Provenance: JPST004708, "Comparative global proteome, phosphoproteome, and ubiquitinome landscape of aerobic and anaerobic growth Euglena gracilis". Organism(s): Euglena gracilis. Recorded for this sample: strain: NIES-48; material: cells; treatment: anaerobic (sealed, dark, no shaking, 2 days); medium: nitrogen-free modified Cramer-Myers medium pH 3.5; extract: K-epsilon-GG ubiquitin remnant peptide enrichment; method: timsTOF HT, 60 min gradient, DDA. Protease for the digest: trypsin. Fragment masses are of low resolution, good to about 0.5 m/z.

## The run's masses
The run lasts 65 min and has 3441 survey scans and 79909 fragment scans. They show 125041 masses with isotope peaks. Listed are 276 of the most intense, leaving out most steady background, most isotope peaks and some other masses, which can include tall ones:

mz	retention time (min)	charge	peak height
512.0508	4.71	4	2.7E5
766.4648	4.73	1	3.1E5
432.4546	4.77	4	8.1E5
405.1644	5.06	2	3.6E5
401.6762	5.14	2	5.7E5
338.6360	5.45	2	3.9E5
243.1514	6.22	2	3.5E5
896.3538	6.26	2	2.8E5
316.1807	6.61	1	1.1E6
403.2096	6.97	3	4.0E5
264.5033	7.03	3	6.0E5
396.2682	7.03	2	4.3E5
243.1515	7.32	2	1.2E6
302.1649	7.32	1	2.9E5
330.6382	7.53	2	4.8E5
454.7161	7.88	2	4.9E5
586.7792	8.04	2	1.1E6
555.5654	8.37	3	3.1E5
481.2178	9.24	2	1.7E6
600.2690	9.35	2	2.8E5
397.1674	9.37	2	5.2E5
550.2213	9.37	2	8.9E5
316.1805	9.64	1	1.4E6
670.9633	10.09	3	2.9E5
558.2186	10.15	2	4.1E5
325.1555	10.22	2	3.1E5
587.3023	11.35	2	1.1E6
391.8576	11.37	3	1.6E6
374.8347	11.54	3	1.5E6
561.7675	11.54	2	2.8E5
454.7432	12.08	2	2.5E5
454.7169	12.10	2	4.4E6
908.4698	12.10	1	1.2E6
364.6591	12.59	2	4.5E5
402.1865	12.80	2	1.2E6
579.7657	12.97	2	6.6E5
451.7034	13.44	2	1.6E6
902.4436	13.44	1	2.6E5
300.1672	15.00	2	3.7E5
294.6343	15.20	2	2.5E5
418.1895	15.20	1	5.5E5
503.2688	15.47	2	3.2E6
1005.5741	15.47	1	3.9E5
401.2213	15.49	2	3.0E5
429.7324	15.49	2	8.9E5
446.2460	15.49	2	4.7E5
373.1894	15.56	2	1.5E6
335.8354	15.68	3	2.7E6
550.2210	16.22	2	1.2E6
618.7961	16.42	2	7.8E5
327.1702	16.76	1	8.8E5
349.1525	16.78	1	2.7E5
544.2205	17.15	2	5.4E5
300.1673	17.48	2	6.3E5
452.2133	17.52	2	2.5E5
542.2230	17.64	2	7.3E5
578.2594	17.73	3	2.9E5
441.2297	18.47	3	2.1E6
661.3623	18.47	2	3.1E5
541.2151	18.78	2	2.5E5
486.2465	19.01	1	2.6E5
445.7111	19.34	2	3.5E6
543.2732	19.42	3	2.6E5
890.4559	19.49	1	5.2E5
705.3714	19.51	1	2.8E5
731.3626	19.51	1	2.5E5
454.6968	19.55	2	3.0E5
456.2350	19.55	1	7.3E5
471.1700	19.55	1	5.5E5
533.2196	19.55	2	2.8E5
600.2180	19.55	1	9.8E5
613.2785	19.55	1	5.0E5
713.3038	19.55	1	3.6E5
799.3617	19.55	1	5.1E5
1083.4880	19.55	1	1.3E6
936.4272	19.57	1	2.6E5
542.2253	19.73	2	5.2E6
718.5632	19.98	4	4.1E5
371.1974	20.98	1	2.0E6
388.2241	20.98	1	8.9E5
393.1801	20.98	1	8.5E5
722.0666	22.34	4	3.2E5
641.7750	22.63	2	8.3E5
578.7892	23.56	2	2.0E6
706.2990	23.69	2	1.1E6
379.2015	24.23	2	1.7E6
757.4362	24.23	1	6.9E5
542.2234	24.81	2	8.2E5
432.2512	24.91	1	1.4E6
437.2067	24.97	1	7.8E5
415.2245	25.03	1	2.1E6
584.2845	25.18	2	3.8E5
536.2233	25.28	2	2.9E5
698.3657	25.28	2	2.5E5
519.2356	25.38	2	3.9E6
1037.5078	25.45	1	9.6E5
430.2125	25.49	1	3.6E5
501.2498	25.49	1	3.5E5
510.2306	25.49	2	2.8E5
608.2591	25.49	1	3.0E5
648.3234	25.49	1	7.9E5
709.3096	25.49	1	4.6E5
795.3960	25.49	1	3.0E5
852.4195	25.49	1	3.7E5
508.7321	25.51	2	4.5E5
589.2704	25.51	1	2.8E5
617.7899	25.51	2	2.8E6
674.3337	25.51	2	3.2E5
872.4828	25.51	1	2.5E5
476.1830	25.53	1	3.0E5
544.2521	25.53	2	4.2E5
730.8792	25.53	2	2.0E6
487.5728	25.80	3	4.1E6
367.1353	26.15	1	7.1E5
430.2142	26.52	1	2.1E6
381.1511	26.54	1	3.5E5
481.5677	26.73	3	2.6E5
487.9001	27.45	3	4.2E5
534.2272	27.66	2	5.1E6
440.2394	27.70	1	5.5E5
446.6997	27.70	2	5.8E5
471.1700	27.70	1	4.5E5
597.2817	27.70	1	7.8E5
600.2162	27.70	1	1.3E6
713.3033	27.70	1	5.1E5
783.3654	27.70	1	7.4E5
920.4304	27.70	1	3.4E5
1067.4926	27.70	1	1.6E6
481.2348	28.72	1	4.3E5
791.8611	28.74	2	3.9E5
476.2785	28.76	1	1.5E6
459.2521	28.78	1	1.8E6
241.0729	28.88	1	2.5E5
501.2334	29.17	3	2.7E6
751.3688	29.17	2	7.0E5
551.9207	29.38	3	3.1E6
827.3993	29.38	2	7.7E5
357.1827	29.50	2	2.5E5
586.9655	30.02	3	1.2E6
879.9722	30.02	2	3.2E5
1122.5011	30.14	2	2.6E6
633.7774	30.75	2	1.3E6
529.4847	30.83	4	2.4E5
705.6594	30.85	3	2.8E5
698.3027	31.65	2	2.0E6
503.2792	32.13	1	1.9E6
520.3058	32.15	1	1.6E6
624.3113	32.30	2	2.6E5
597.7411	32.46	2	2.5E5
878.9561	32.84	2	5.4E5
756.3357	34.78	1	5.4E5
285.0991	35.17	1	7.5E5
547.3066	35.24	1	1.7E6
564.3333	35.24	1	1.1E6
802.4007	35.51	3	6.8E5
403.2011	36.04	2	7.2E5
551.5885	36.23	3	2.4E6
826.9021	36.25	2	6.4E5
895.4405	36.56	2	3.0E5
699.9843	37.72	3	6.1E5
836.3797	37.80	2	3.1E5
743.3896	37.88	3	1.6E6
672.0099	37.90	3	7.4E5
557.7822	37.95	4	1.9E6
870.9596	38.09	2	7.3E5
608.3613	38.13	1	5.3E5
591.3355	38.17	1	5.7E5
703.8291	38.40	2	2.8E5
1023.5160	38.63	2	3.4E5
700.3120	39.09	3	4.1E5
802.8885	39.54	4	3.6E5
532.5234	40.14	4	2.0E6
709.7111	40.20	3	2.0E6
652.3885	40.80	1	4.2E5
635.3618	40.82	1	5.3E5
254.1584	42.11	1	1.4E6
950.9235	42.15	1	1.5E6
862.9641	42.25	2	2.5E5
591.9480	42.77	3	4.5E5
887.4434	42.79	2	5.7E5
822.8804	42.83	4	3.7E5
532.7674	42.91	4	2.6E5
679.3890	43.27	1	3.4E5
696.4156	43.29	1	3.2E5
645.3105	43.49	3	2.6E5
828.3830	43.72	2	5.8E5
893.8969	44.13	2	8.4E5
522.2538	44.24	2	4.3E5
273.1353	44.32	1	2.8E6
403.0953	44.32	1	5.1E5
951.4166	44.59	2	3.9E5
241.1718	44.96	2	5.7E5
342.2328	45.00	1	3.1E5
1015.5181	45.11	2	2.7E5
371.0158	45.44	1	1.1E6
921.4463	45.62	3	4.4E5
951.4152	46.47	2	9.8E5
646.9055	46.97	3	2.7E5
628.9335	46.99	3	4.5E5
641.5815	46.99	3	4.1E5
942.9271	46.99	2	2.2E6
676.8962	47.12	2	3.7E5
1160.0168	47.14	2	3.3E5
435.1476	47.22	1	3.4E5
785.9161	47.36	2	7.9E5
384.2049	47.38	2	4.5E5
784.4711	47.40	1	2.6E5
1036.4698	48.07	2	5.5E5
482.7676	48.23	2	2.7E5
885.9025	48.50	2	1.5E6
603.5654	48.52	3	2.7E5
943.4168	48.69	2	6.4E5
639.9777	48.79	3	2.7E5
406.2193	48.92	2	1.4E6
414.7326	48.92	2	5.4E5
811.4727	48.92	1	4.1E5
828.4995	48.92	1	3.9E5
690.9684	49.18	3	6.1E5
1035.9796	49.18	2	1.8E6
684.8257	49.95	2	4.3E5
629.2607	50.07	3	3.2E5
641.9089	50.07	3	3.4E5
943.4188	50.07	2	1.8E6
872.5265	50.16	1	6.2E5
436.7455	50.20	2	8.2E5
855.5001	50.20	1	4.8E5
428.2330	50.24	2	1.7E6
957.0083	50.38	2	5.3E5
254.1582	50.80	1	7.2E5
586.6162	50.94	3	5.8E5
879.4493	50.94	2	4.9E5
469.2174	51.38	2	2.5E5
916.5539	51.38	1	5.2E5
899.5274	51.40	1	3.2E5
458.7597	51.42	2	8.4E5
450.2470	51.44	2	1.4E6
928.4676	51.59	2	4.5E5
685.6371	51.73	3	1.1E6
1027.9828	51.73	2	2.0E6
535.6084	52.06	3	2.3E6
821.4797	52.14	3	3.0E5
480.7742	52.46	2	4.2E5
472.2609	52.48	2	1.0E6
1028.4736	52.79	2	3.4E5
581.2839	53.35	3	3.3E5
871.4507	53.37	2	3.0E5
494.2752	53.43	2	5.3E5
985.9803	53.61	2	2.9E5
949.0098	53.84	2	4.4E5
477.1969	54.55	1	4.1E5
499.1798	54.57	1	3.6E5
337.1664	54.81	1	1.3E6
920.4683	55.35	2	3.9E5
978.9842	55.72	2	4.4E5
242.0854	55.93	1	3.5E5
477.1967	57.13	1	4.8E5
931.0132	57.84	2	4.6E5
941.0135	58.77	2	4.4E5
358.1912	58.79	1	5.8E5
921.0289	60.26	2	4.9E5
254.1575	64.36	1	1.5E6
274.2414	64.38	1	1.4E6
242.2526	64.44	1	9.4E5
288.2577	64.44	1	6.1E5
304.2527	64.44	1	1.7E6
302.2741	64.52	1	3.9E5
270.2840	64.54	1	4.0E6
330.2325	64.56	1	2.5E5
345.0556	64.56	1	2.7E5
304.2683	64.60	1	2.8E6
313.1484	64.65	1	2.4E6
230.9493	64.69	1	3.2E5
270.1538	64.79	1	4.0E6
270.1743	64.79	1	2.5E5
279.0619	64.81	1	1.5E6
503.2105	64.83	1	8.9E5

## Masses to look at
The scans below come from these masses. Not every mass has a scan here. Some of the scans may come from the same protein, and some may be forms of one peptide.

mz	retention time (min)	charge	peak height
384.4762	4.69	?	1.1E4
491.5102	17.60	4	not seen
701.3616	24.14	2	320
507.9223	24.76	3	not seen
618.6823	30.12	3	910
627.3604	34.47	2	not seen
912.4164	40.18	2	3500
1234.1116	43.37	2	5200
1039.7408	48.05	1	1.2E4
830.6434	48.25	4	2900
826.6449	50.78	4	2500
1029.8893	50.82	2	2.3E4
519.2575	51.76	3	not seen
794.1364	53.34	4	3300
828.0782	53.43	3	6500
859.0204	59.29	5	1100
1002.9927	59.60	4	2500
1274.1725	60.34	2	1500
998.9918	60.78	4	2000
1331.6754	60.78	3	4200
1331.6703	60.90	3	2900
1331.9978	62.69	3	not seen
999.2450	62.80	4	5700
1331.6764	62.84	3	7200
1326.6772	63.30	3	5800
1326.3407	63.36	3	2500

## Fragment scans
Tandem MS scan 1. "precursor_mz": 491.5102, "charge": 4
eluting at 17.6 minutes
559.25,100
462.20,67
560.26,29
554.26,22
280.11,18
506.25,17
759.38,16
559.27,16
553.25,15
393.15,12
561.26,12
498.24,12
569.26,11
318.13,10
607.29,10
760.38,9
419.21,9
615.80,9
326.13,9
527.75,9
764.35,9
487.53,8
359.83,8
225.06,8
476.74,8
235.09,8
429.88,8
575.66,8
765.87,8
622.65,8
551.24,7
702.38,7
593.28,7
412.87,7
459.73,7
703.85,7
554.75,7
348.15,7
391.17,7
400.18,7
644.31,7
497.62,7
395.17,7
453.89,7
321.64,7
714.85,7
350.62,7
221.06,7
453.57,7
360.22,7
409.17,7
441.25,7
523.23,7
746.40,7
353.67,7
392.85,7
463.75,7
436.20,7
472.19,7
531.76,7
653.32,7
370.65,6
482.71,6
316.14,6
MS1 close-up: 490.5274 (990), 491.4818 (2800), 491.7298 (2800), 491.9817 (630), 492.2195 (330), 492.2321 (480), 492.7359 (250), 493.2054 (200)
Leading candidate: PASHIEVPHHVTVPATDR
How sure: firm
Protein: Pyruvate dehydrogenase [NADP(+)], mitochondrial (PNO, Q94IN5, Euglena gracilis)
Peak annotations:
mz,ion
559.25,y5
462.20,y4
280.11,y5²⁺
506.25,b5
759.38,y7
553.25,b10²⁺
393.15,b4
498.24,y9²⁺
318.13,b6²⁺
607.29,a6
760.38,y7 13C
615.80,y11²⁺
391.17,y3
653.32,b12²⁺

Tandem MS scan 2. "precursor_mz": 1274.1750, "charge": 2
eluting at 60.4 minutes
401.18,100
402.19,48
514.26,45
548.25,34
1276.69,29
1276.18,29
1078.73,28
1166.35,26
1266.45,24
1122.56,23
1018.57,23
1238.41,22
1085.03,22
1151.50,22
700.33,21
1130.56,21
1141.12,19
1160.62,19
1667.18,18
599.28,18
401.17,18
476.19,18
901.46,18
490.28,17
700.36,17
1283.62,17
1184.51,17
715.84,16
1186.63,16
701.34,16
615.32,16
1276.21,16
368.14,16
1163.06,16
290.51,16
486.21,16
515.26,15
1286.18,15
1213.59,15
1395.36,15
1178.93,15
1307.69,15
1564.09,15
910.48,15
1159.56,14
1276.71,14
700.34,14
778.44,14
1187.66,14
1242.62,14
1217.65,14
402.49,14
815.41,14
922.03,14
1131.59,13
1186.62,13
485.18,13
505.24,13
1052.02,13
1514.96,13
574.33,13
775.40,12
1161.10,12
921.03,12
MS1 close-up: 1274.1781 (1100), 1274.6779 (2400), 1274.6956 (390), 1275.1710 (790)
Leading candidate: EVTALGEPLYLDVSATLNLFPER
How sure: speculative
Protein: Pyruvate dehydrogenase [NADP(+)], mitochondrial (PNO, Q94IN5, Euglena gracilis), if the peptide is right
Peak annotations:
mz,ion
514.26,b5
548.25,y4
700.33,b7
1130.56,y10-NH3
401.17,y3 or b4
1283.62,b12-H2O
1186.63,b11
486.21,a5
515.26,b5 13C
910.48,b9
1187.66,b11 13C
1131.59,y10-NH3 13C
775.40,y6

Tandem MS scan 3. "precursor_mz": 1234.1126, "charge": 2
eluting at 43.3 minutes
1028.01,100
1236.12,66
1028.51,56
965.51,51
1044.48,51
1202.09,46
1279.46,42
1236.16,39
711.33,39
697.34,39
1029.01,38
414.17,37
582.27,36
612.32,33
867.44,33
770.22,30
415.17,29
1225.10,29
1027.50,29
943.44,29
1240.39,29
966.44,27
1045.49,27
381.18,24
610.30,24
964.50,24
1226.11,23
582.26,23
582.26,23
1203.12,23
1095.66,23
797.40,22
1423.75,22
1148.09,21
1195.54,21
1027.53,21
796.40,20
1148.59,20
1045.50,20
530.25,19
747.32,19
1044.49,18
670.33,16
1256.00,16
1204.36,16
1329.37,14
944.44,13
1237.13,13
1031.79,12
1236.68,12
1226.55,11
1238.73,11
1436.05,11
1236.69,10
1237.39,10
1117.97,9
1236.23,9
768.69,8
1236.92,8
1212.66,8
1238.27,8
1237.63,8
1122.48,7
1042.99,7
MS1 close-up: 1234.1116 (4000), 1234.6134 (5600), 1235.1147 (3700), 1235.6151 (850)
Leading candidate: GDQLPVSVM(+15.99)TPGGTFPVGTTQYAK
How sure: firm
Protein: Pyruvate dehydrogenase [NADP(+)], mitochondrial (PNO, Q94IN5, Euglena gracilis)
Peak annotations:
mz,ion
1028.01,y20²⁺
1044.48,b10
711.33,y6
697.34,b7
414.17,b4
582.27,a6
867.44,y8
1225.10,p-H2O²⁺
1027.50,b10-NH3
943.44,b9
381.18,y3
610.30,y5 or b6
964.50,y9
1423.75,y14
1148.09,y22²⁺
1195.54,y11-NH3
796.40,b8
944.44,b9 13C
1212.66,y11

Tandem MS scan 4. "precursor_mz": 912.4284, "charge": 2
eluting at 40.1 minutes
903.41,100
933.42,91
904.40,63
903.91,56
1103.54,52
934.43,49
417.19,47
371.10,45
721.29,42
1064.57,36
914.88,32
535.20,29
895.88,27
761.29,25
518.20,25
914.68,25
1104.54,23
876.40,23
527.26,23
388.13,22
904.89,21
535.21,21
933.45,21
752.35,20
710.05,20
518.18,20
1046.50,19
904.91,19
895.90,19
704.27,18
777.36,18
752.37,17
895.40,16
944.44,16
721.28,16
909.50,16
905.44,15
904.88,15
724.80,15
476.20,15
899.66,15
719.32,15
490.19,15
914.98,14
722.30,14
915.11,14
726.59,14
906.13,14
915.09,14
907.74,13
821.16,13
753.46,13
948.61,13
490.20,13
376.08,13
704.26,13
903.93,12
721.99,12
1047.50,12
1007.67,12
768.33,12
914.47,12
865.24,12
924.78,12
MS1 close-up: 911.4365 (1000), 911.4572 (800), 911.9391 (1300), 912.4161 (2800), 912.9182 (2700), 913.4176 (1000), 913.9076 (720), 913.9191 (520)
Leading candidate: QC(+57.02)VFWGIGSDGTVGANR
How sure: firm
Protein: Pyruvate dehydrogenase [NADP(+)], mitochondrial (PNO, Q94IN5, Euglena gracilis)
Peak annotations:
mz,ion
903.41,p-H2O²⁺
933.42,y10
1103.54,y12
417.19,y4
371.10,b3-NH3
721.29,b5
535.20,b4
761.29,b6-NH3
518.20,b4-NH3
1104.54,y12 13C
876.40,y9
388.13,b3
1046.50,y11
704.27,b5-NH3
1047.50,y11 13C
768.33,y15²⁺

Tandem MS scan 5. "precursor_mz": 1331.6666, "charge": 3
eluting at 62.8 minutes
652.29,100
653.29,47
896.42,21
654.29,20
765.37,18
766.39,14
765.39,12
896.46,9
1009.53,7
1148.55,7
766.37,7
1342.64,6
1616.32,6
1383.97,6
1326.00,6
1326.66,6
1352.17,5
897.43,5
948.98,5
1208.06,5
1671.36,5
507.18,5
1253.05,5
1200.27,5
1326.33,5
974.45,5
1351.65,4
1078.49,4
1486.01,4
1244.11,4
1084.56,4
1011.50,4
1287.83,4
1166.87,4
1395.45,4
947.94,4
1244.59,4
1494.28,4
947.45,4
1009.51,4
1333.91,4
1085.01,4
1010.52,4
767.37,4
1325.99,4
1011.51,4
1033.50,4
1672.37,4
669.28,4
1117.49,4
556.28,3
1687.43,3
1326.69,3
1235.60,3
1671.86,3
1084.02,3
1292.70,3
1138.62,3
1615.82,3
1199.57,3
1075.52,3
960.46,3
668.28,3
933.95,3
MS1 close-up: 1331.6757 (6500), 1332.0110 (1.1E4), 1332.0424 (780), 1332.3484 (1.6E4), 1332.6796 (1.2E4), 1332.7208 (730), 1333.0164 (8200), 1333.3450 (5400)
Leading candidate: EM(+15.99)QSEAGAAGALHGALAAGAIATTFTASQGLLLMIPNMYK
How sure: good
Protein: Pyruvate dehydrogenase [NADP(+)], mitochondrial (PNO, Q94IN5, Euglena gracilis)
Peak annotations:
mz,ion
652.29,y5
653.29,y5 13C
896.42,y7
765.37,y6
1009.53,y8
1326.66,b14
1208.06,b26²⁺
1671.36,b35²⁺
947.45,b21²⁺
1010.52,y8 13C
1033.50,b23²⁺
1235.60,y10
1084.02,b24²⁺
1292.70,y11

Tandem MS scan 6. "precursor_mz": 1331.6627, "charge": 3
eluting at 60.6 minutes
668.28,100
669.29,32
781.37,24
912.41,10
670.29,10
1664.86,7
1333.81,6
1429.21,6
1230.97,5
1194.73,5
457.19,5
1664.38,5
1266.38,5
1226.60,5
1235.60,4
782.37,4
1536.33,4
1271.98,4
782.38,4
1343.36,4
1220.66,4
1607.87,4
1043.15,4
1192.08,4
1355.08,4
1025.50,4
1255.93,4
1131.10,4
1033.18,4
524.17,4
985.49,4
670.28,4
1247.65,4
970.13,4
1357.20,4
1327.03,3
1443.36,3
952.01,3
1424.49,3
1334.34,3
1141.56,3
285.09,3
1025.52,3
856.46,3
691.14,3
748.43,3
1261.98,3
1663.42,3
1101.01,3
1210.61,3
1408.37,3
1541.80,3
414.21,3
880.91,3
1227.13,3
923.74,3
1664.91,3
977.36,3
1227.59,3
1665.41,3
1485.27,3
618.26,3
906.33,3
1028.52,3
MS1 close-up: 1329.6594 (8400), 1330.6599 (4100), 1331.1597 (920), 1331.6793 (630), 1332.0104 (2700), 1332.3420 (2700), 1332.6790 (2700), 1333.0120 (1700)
Leading candidate: EMQSEAGAAGALHGALAAGAIATTFTASQGLLLMIPNM(+15.99)YK
How sure: tentative
Protein: Pyruvate dehydrogenase [NADP(+)], mitochondrial (PNO, Q94IN5, Euglena gracilis), if the peptide is right
Peak annotations:
mz,ion
668.28,y5
669.29,y5 13C
781.37,y6
912.41,y7
457.19,y3
782.37,y6 13C
1343.36,b29²⁺
985.49,b11-H2O
1663.42,b35²⁺

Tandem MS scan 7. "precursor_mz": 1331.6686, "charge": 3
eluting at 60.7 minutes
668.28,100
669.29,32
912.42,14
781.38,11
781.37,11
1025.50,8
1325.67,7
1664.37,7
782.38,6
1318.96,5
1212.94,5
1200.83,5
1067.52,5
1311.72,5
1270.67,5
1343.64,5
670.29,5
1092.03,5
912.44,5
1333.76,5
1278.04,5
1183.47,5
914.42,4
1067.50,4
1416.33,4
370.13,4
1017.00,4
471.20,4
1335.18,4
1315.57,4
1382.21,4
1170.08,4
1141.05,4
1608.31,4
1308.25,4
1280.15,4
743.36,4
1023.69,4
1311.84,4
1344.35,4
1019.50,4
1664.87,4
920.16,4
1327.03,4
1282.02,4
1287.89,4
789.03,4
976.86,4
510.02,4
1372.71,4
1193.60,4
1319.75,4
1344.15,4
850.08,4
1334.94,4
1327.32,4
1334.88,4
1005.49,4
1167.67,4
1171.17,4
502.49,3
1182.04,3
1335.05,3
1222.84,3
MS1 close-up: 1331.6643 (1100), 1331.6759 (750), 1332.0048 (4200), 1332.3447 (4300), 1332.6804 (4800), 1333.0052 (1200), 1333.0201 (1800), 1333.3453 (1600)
Leading candidate: EMQSEAGAAGALHGALAAGAIATTFTASQGLLLMIPNM(+15.99)YK
How sure: tentative
Protein: Pyruvate dehydrogenase [NADP(+)], mitochondrial (PNO, Q94IN5, Euglena gracilis), if the peptide is right
Peak annotations:
mz,ion
668.28,y5
669.29,y5 13C
912.42,y7
781.38,y6
782.38,y6 13C
914.42,b10-H2O

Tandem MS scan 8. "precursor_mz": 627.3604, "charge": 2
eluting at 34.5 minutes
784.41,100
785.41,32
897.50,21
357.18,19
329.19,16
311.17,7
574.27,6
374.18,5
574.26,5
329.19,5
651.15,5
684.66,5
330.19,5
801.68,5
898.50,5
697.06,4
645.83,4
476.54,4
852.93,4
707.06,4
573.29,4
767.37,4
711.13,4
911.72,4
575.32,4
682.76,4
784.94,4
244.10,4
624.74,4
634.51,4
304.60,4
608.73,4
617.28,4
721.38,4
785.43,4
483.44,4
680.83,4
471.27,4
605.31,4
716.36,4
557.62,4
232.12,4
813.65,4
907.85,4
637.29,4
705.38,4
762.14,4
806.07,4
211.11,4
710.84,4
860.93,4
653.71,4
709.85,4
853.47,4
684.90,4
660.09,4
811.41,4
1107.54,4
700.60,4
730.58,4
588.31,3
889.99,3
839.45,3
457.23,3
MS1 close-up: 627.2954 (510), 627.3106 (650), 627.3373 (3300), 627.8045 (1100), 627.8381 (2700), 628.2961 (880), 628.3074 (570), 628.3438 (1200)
Leading candidate: LSGVLPLAEAQR
How sure: good
Protein: Pyruvate dehydrogenase [NADP(+)], mitochondrial (PNO, Q94IN5, Euglena gracilis)
Peak annotations:
mz,ion
784.41,y7
897.50,y8
357.18,b4
329.19,a4
574.27,y5
374.18,y3
898.50,y8 13C
767.37,y7-NH3

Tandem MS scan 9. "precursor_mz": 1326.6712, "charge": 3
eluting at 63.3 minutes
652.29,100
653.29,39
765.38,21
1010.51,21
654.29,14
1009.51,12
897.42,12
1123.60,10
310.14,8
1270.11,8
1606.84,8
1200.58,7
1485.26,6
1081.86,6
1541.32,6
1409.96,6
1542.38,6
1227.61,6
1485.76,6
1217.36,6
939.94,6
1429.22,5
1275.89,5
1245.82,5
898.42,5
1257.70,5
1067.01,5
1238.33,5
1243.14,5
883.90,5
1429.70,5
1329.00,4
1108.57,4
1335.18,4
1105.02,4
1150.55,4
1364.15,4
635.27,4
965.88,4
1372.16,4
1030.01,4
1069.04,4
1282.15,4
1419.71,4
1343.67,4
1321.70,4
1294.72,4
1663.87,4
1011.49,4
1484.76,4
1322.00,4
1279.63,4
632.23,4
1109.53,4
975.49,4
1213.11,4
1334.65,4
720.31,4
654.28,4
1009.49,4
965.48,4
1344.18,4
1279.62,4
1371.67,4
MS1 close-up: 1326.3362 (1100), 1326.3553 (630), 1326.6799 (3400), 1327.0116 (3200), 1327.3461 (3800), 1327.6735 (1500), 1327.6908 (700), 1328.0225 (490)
Leading candidate: EMQ(+0.98)SEAGAAGALHGALAAGAIATTFTASQGLLLMIPNMYK
How sure: speculative
Competing matches: EMQSEAGAAGALHGALAAGAIATTFTASQGLLLMIPNMYK picked at isotope +1 - speculative
Protein: Pyruvate dehydrogenase [NADP(+)], mitochondrial (PNO, Q94IN5, Euglena gracilis), if the peptide is right
Peak annotations (best match):
mz,ion
652.29,y5
653.29,y5 13C
765.38,y6
1009.51,y8
310.14,y2
1200.58,b26²⁺
1485.26,b32²⁺
939.94,b21²⁺
635.27,y5-NH3
1372.16,b30²⁺
1343.67,b29²⁺
1663.87,b35²⁺
1279.63,b28²⁺
975.49,b22²⁺

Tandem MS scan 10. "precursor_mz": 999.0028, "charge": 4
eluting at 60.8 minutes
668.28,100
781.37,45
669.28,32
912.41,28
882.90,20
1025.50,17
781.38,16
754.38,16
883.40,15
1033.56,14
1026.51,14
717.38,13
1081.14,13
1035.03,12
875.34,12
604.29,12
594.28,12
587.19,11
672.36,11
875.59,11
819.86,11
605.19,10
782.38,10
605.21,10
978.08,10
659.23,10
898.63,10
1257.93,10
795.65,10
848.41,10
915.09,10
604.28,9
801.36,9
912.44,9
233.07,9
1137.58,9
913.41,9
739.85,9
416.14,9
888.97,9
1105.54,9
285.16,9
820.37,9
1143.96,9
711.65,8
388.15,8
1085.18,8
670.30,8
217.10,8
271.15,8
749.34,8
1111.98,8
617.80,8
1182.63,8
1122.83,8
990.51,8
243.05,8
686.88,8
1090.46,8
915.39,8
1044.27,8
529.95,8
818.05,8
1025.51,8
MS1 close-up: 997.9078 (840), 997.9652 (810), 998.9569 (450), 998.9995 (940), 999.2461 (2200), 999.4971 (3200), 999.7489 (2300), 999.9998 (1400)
Leading candidate: EMQSEAGAAGALHGALAAGAIATTFTASQGLLLMIPNM(+15.99)YK
How sure: tentative
Protein: Pyruvate dehydrogenase [NADP(+)], mitochondrial (PNO, Q94IN5, Euglena gracilis), if the peptide is right
Peak annotations:
mz,ion
668.28,y5
781.37,y6
669.28,y5 13C
912.41,y7
882.90,b20²⁺
1025.50,y8
875.34,b9
587.19,b5-H2O
659.23,b6-NH3
848.41,y15²⁺
233.07,a2
243.05,b2-H2O
915.39,b10-NH3

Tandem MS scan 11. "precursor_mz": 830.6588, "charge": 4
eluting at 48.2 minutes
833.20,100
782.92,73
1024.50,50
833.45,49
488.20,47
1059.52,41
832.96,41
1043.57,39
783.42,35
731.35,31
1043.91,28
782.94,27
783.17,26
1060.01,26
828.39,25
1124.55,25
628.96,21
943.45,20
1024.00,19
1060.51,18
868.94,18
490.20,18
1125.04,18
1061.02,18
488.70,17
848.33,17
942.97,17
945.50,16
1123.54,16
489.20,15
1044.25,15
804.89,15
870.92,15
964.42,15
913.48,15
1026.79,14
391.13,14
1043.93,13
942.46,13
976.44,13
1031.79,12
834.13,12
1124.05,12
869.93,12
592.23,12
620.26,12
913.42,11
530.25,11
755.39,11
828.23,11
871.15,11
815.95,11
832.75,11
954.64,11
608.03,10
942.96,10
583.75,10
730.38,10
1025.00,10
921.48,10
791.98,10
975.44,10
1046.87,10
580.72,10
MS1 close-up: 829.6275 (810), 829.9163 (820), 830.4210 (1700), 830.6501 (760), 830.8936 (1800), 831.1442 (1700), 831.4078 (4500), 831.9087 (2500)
Leading candidate: IIGDNSDLM(+15.99)VQAYFQFDAFKSGGVTSSHLR
How sure: good
Protein: Pyruvate dehydrogenase [NADP(+)], mitochondrial (PNO, Q94IN5, Euglena gracilis)
Peak annotations:
mz,ion
1024.50,y18²⁺
1059.52,y19²⁺
731.35,y14²⁺
828.39,b8
868.94,y16²⁺
1123.54,y20²⁺
804.89,y15²⁺
913.48,y9
942.46,y17²⁺
975.44,b9

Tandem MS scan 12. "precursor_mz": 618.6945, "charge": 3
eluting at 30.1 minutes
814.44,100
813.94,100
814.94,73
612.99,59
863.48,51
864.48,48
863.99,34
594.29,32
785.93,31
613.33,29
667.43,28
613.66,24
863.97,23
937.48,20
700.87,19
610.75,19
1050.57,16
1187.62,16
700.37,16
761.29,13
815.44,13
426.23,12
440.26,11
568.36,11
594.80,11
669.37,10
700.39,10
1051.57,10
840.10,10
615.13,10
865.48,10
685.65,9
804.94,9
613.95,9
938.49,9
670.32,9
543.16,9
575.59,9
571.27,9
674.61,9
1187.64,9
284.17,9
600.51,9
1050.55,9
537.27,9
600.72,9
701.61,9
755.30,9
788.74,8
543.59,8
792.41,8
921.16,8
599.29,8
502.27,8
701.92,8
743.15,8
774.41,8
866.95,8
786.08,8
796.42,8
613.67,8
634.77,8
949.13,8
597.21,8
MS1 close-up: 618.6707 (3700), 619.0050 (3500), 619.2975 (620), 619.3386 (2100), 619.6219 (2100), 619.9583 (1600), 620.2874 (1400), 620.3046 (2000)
Leading candidate: KVGAVLVHLYRPWSTK
How sure: firm
Protein: Pyruvate dehydrogenase [NADP(+)], mitochondrial (PNO, Q94IN5, Euglena gracilis)
Peak annotations:
mz,ion
814.44,y14²⁺
612.99,p-H2O³⁺
863.48,y15²⁺
594.29,y9²⁺
785.93,y13²⁺
667.43,b7 or b12²⁺
937.48,y7
700.87,y11²⁺
1050.57,y8
1187.62,y9
568.36,b6
1051.57,y8 13C
938.49,y7 13C
774.41,y6
634.77,y10-H2O²⁺

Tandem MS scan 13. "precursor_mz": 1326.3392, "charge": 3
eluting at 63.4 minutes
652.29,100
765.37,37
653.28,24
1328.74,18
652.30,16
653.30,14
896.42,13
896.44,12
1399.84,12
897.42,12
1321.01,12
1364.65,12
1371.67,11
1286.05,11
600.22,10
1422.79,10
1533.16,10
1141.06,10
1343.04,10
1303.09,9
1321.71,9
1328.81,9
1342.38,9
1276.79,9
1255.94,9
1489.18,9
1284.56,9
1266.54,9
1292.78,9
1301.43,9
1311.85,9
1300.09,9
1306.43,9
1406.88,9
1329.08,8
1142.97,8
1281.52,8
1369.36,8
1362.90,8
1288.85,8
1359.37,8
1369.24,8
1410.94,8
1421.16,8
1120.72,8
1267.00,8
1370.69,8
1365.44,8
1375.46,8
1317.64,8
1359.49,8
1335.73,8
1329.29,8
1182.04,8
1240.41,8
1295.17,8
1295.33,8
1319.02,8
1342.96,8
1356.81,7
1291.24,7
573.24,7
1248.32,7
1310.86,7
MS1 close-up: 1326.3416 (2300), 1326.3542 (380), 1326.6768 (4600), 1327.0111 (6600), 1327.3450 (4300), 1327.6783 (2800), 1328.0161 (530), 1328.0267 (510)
Against scan 5, this peptide measures about 15.98 Da lighter. The peaks in common include that scan's y5, y6, y7 and y11.
Leading candidate: EMQSEAGAAGALHGALAAGAIATTFTASQGLLLMIPNMYK
How sure: tentative
Protein: Pyruvate dehydrogenase [NADP(+)], mitochondrial (PNO, Q94IN5, Euglena gracilis), if the peptide is right
Peak annotations:
mz,ion
652.29,y5
765.37,y6
896.42,y7
1371.67,b30²⁺
1343.04,b29²⁺
1292.78,y11
1362.90,y27²⁺

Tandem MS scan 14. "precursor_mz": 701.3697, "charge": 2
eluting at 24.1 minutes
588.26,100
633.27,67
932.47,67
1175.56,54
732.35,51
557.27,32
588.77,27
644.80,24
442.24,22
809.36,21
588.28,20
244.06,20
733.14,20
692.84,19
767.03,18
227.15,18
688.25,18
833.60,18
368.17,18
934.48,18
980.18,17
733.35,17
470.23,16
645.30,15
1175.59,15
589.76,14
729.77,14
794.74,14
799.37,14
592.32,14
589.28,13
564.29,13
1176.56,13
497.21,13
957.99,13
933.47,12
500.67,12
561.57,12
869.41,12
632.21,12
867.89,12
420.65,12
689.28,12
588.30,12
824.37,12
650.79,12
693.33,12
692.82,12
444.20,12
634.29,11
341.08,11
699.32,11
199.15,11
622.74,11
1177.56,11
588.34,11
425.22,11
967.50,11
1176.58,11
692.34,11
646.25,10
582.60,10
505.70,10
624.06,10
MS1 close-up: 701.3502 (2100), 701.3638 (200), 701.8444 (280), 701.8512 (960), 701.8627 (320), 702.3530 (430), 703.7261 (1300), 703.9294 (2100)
Leading candidate: LLNESIVHEYGK
How sure: firm
Protein: Pyruvate dehydrogenase [NADP(+)], mitochondrial (PNO, Q94IN5, Euglena gracilis)
Peak annotations:
mz,ion
588.26,y10²⁺
633.27,y5
932.47,y8
1175.56,y10
732.35,y6
557.27,b5
644.80,y11²⁺
442.24,a4
227.15,b2
470.23,b4
933.47,y8 13C
634.29,y5 13C
341.08,b3
199.15,a2
692.34,p-H2O²⁺

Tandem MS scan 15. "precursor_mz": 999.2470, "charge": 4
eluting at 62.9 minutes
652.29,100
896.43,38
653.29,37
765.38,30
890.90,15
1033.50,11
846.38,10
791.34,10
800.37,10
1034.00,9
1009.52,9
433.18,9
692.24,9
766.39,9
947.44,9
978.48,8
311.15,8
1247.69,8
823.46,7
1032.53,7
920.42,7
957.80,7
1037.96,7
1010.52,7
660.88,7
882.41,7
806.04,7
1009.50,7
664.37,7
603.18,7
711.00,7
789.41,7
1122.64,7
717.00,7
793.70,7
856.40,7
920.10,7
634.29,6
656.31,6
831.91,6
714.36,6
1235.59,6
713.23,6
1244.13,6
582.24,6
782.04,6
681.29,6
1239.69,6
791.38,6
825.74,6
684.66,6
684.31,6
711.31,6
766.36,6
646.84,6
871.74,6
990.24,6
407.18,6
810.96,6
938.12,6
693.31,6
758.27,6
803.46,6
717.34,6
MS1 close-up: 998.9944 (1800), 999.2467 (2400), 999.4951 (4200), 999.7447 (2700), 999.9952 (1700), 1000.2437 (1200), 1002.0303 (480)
Leading candidate: EM(+15.99)QSEAGAAGALHGALAAGAIATTFTASQGLLLMIPNMYK picked at isotope +1
How sure: tentative
Competing matches: EM(+15.99)QSEAGAAGALHGALAAGAIATTFTASQ(+0.98)GLLLMIPNMYK - speculative
A deamidated peptide is hard to tell from a heavier isotope of the unmodified one.
Protein: Pyruvate dehydrogenase [NADP(+)], mitochondrial (PNO, Q94IN5, Euglena gracilis), if the peptide is right
Peak annotations (best match):
mz,ion
652.29,y5
896.43,y7
653.29,y5 13C
765.38,y6
890.90,b20²⁺
1033.50,b23²⁺
846.38,b19-H2O²⁺
791.34,b17²⁺
1009.52,y8
692.24,b6
947.44,b21²⁺
1010.52,y8 13C
603.18,b5-H2O
1122.64,y9
634.29,y5-H2O
1235.59,y10
766.36,y6 13C
646.84,y11²⁺

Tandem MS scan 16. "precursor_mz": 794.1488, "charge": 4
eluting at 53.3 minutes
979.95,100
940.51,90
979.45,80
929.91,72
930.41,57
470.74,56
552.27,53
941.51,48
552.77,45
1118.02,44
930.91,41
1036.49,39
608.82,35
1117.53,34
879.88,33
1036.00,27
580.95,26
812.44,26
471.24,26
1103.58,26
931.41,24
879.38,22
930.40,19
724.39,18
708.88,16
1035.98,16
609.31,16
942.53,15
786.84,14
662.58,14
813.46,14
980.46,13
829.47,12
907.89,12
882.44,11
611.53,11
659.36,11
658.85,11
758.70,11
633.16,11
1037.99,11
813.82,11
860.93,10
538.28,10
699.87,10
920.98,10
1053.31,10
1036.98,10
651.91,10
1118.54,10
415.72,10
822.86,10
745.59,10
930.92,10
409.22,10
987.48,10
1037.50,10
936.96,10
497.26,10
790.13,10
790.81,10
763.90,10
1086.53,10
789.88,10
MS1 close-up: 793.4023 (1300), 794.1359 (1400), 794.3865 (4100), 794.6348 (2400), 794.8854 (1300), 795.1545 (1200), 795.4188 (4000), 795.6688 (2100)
Leading candidate: FGPKPITAQYLVTNADYIAC(+57.02)HFQEYVK
How sure: good
Protein: Pyruvate dehydrogenase [NADP(+)], mitochondrial (PNO, Q94IN5, Euglena gracilis)
Peak annotations:
mz,ion
979.95,y16²⁺
940.51,b9 or b17²⁺
929.91,y15²⁺
470.74,b9²⁺
552.27,b10²⁺
1118.02,y18²⁺
1036.49,y17²⁺
608.82,b11²⁺
879.88,y14²⁺
812.44,b8
1103.58,b10
724.39,b7-NH3
708.88,b13²⁺
538.28,y4
409.22,y3
1086.53,b10-NH3
789.88,p-H2O⁴⁺

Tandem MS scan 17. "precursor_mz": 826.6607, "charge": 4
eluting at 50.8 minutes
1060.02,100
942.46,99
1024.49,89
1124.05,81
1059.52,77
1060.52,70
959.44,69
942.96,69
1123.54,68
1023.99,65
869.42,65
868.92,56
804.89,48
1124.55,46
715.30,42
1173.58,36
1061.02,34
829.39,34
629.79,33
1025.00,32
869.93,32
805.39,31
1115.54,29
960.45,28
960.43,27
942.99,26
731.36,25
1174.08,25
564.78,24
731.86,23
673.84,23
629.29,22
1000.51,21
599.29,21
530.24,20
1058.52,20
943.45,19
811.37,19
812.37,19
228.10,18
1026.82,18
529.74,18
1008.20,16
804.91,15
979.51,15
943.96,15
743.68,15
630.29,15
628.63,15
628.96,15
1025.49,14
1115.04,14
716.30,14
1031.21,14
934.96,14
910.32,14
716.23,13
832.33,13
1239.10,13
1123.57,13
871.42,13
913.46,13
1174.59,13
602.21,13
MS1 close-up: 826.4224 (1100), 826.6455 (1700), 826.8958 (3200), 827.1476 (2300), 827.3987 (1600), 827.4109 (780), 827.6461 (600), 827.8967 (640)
Compared with scan 11, this peptide measures about 15.99 Da lighter. The peaks in common include that scan's y9, y14²⁺, y15²⁺, y16²⁺, y17²⁺, y18²⁺ and y19²⁺. Moved by the same mass: that scan's b9 to 959.44.
Leading candidate: IIGDNSDLMVQAYFQFDAFKSGGVTSSHLR
How sure: firm
Protein: Pyruvate dehydrogenase [NADP(+)], mitochondrial (PNO, Q94IN5, Euglena gracilis)
Peak annotations:
mz,ion
1060.02,y19²⁺
942.46,y17²⁺
1024.49,y18²⁺
1124.05,y20²⁺
959.44,b9
869.42,y16²⁺
804.89,y15²⁺
715.30,b7
1173.58,y21²⁺
960.43,b9 13C
731.36,y14²⁺
564.78,y11²⁺
673.84,y13²⁺
1000.51,y10
599.29,y5
1058.52,b10
811.37,b8-NH3
1026.82,y28³⁺
979.51,b17²⁺
628.96,y17³⁺
716.23,b7 13C
1239.10,y22²⁺
913.46,y9

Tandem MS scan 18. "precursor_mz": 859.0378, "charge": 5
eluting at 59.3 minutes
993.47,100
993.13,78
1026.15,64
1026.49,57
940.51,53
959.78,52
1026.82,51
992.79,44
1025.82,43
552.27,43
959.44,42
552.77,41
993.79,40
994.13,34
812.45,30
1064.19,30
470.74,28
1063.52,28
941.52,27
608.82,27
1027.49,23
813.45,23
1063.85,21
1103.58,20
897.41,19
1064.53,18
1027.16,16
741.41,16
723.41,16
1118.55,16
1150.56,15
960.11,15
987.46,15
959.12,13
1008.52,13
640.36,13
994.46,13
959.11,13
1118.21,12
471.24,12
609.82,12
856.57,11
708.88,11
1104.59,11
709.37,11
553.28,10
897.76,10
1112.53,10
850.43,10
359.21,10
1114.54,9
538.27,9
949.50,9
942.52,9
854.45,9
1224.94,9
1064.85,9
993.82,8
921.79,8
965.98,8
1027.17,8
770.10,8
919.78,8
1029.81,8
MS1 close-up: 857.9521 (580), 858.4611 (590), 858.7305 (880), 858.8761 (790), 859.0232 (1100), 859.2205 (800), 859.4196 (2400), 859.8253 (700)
Compared with scan 16, this peptide measures about 1117.59 Da heavier. The peaks in common include scan 16's b8, b9²⁺, b10, b10²⁺, b11²⁺ and b13²⁺.
Leading candidate: FGPKPITAQYLVTNADYIAC(+57.02)HFQEYVKRFDMLDAIR
How sure: good
Protein: Pyruvate dehydrogenase [NADP(+)], mitochondrial (PNO, Q94IN5, Euglena gracilis)
Peak annotations:
mz,ion
993.13,y24³⁺
1026.15,y25³⁺
940.51,b9
552.27,b10²⁺
959.44,y23³⁺
812.45,b8
470.74,b9²⁺
941.52,b9 13C
608.82,b11²⁺
1063.85,y26³⁺
1103.58,b10
741.41,b7
723.41,b7-H2O
640.36,b6
1118.21,y27³⁺
708.88,b13²⁺
1104.59,b10 13C
897.76,y21³⁺
1112.53,b20²⁺
359.21,y3
1114.54,y17²⁺
965.98,y15²⁺

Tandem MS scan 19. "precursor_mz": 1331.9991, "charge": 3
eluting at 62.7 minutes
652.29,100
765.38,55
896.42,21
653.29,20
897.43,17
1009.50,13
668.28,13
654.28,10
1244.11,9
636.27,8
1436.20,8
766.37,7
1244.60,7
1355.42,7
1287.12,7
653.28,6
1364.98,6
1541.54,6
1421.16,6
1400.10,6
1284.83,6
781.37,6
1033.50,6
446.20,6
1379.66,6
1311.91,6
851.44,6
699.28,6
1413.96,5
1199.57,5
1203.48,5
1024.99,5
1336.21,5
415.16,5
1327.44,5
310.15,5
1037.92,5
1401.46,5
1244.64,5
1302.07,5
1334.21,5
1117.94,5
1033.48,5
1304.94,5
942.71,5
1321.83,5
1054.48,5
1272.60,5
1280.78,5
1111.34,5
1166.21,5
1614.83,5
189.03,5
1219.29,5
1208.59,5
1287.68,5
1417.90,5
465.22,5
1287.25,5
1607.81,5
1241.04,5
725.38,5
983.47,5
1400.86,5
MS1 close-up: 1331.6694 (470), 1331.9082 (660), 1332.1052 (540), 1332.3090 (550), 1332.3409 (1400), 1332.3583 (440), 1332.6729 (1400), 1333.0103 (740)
Leading candidate: EM(+15.99)QSEAGAAGALHGALAAGAIATTFTASQGLLLMIPNMYK picked at isotope +1
How sure: fair
Protein: Pyruvate dehydrogenase [NADP(+)], mitochondrial (PNO, Q94IN5, Euglena gracilis), if the peptide is right
Peak annotations:
mz,ion
652.29,y5
765.38,y6
896.42,y7
1009.50,y8
1436.20,b31²⁺
766.37,y6 13C
1287.12,b28²⁺
653.28,y5 13C
1033.50,b23²⁺
699.28,b15²⁺
310.15,y2
1334.21,y26²⁺
1614.83,b34²⁺

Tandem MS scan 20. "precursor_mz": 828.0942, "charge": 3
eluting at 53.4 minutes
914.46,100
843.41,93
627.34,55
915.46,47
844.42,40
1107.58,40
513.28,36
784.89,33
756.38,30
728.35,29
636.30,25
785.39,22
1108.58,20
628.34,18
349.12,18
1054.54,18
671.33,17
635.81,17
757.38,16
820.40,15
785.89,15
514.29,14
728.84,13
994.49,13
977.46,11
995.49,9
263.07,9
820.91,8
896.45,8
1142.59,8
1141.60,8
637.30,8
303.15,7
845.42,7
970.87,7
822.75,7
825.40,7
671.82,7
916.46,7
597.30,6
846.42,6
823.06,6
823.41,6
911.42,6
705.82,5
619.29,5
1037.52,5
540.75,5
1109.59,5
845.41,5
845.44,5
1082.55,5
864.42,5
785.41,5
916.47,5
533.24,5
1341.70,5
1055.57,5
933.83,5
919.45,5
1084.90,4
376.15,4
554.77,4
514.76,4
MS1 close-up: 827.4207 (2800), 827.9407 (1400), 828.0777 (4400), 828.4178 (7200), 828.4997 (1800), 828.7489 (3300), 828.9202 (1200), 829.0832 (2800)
Leading candidate: DFIPEHALAIYANLASENPIQR
How sure: firm
Protein: Pyruvate dehydrogenase [NADP(+)], mitochondrial (PNO, Q94IN5, Euglena gracilis)
Peak annotations:
mz,ion
914.46,y8
843.41,y7
627.34,y5
915.46,y8 13C
844.42,y7 13C
1107.58,b10
513.28,y4
784.89,b14²⁺
756.38,y6
728.35,b13²⁺
636.30,b11²⁺
1108.58,b10 13C
628.34,y5 13C
1054.54,y19²⁺
671.33,b12²⁺
757.38,y6 13C
820.40,b15²⁺
514.29,y4 13C
994.49,b9
977.46,b9-NH3 or b18-NH3²⁺
995.49,b9 13C
263.07,b2
896.45,y8-H2O
1141.60,y10
303.15,y2
825.40,y7-H2O
1341.70,b12
919.45,b17-H2O²⁺
376.15,b3

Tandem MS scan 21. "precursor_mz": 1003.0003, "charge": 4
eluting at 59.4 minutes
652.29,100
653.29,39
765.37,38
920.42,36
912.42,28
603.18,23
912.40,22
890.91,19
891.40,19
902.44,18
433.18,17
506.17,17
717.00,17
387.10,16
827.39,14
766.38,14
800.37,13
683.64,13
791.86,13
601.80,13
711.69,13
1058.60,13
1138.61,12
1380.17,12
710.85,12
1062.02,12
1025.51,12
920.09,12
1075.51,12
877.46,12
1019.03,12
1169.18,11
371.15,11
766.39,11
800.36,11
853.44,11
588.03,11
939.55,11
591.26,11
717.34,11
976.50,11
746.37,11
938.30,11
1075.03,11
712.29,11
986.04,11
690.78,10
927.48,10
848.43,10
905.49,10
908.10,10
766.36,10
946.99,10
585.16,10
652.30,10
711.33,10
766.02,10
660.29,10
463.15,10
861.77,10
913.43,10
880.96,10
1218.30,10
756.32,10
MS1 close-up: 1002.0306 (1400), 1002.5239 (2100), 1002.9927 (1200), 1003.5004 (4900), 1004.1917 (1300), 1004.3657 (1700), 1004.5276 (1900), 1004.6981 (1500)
Against scan 5, this peptide measures about 15.99 Da heavier. Shared peaks include scan 5's y5 and y6. Moved by the same mass: that scan's y7 to 912.42, y8 to 1025.51.
Leading candidate: EM(+15.99)QSEAGAAGALHGALAAGAIATTFTASQGLLLM(+15.99)IPNMYK
How sure: good
Protein: Pyruvate dehydrogenase [NADP(+)], mitochondrial (PNO, Q94IN5, Euglena gracilis)
Peak annotations:
mz,ion
652.29,y5
765.37,y6
920.42,a10 or b30³⁺
912.42,y7
603.18,b5-H2O
890.91,b20²⁺
387.10,b3-H2O
1138.61,y9
1025.51,y8
1075.03,b24-H2O²⁺
848.43,y15²⁺
913.43,y7 13C

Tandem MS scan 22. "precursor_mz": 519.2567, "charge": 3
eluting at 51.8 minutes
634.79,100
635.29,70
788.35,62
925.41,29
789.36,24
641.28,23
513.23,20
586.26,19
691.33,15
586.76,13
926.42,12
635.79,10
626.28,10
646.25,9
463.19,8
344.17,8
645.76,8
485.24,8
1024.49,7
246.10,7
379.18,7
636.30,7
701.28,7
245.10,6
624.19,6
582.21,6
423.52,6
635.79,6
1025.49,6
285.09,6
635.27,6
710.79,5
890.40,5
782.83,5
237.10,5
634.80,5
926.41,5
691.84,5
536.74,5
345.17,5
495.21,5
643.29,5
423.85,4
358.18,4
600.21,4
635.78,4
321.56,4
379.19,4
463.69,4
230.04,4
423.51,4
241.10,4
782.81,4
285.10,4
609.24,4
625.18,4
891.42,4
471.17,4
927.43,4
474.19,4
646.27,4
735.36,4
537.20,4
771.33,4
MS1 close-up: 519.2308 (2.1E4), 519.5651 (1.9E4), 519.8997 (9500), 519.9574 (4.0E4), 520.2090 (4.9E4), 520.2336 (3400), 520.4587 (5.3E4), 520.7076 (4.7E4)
Leading candidate: SSIPFVHFFDGFR
How sure: firm
Protein: Pyruvate dehydrogenase [NADP(+)], mitochondrial (PNO, Q94IN5, Euglena gracilis)
Peak annotations:
mz,ion
634.79,y10²⁺
788.35,y6
925.41,y7
789.36,y6 13C
641.28,y5
586.26,y9²⁺
691.33,b12²⁺ or y11²⁺
626.28,y10-NH3²⁺ or y10-H2O²⁺
463.19,y7²⁺
1024.49,y8
379.18,y3
1025.49,y8 13C
926.41,y7 13C

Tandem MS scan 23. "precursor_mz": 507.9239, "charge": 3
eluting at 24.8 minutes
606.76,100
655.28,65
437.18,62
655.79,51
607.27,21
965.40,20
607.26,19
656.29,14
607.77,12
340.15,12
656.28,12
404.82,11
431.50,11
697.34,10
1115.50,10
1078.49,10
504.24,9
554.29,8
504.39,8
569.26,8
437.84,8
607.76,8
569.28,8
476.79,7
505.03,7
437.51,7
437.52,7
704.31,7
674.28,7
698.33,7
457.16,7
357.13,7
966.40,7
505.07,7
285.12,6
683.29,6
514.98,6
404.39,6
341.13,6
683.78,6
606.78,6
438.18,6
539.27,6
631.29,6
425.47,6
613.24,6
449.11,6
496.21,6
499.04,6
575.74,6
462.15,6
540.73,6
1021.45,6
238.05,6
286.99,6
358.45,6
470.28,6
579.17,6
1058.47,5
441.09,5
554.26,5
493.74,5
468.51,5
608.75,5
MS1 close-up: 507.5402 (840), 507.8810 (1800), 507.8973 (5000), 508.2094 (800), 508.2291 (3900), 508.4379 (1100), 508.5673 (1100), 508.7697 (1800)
Leading candidate: LVPPGTMEQHWAR
How sure: good
Protein: Pyruvate dehydrogenase [NADP(+)], mitochondrial (PNO, Q94IN5, Euglena gracilis)
Peak annotations:
mz,ion
606.76,y10²⁺
655.28,y11²⁺
437.18,y11³⁺
697.34,y5
1115.50,y9
569.26,y4
674.28,b12²⁺
1058.47,y8

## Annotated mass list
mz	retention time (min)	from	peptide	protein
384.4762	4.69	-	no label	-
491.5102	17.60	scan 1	PASHIEVPHHVTVPATDR	PNO
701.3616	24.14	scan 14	LLNESIVHEYGK	PNO
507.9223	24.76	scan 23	LVPPGTMEQHWAR	PNO
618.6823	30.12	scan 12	KVGAVLVHLYRPWSTK	PNO
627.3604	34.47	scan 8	LSGVLPLAEAQR	PNO
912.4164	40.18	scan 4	QC(+57.02)VFWGIGSDGTVGANR	PNO
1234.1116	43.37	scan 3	GDQLPVSVM(+15.99)TPGGTFPVGTTQYAK	PNO
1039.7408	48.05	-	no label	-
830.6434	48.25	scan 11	IIGDNSDLM(+15.99)VQAYFQFDAFKSGGVTSSHLR	PNO
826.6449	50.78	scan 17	IIGDNSDLMVQAYFQFDAFKSGGVTSSHLR	PNO
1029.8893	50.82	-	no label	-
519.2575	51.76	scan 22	SSIPFVHFFDGFR	PNO
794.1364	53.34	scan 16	FGPKPITAQYLVTNADYIAC(+57.02)HFQEYVK	PNO
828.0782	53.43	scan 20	DFIPEHALAIYANLASENPIQR	PNO
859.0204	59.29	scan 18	FGPKPITAQYLVTNADYIAC(+57.02)HFQEYVKRFDMLDAIR	PNO
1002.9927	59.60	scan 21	EM(+15.99)QSEAGAAGALHGALAAGAIATTFTASQGLLLM(+15.99)IPNMYK	PNO
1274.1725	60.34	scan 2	EVTALGEPLYLDVSATLNLFPER (only a guess)	PNO, if the peptide is right
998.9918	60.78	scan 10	EMQSEAGAAGALHGALAAGAIATTFTASQGLLLMIPNM(+15.99)YK (uncertain)	PNO, if the peptide is right
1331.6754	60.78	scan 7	EMQSEAGAAGALHGALAAGAIATTFTASQGLLLMIPNM(+15.99)YK (uncertain)	PNO, if the peptide is right
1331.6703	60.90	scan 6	EMQSEAGAAGALHGALAAGAIATTFTASQGLLLMIPNM(+15.99)YK (uncertain)	PNO, if the peptide is right
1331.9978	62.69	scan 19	EM(+15.99)QSEAGAAGALHGALAAGAIATTFTASQGLLLMIPNMYK picked at isotope +1 (uncertain)	PNO, if the peptide is right
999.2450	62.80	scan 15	EM(+15.99)QSEAGAAGALHGALAAGAIATTFTASQGLLLMIPNMYK picked at isotope +1 (uncertain)	PNO, if the peptide is right
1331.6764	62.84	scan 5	EM(+15.99)QSEAGAAGALHGALAAGAIATTFTASQGLLLMIPNMYK	PNO
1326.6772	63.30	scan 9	EMQ(+0.98)SEAGAAGALHGALAAGAIATTFTASQGLLLMIPNMYK (only a guess)	PNO, if the peptide is right
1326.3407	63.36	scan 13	EMQSEAGAAGALHGALAAGAIATTFTASQGLLLMIPNMYK (uncertain)	PNO, if the peptide is right

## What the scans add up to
- Scans 1, 3, 4, 5, 8, 11, 12, 14, 16, 17, 18, 20, 21, 22 and 23: 13 peptides of Pyruvate dehydrogenase [NADP(+)], mitochondrial (PNO, Q94IN5, Euglena gracilis). These scans cover residues 43-60, 124-163, 227-239, 258-270, 360-375, 434-455, 485-501, 506-571, 635-658 and 718-741 of its 1803 residues. Scans 2, 6, 7, 9, 10, 13, 15 and 19 may belong here too.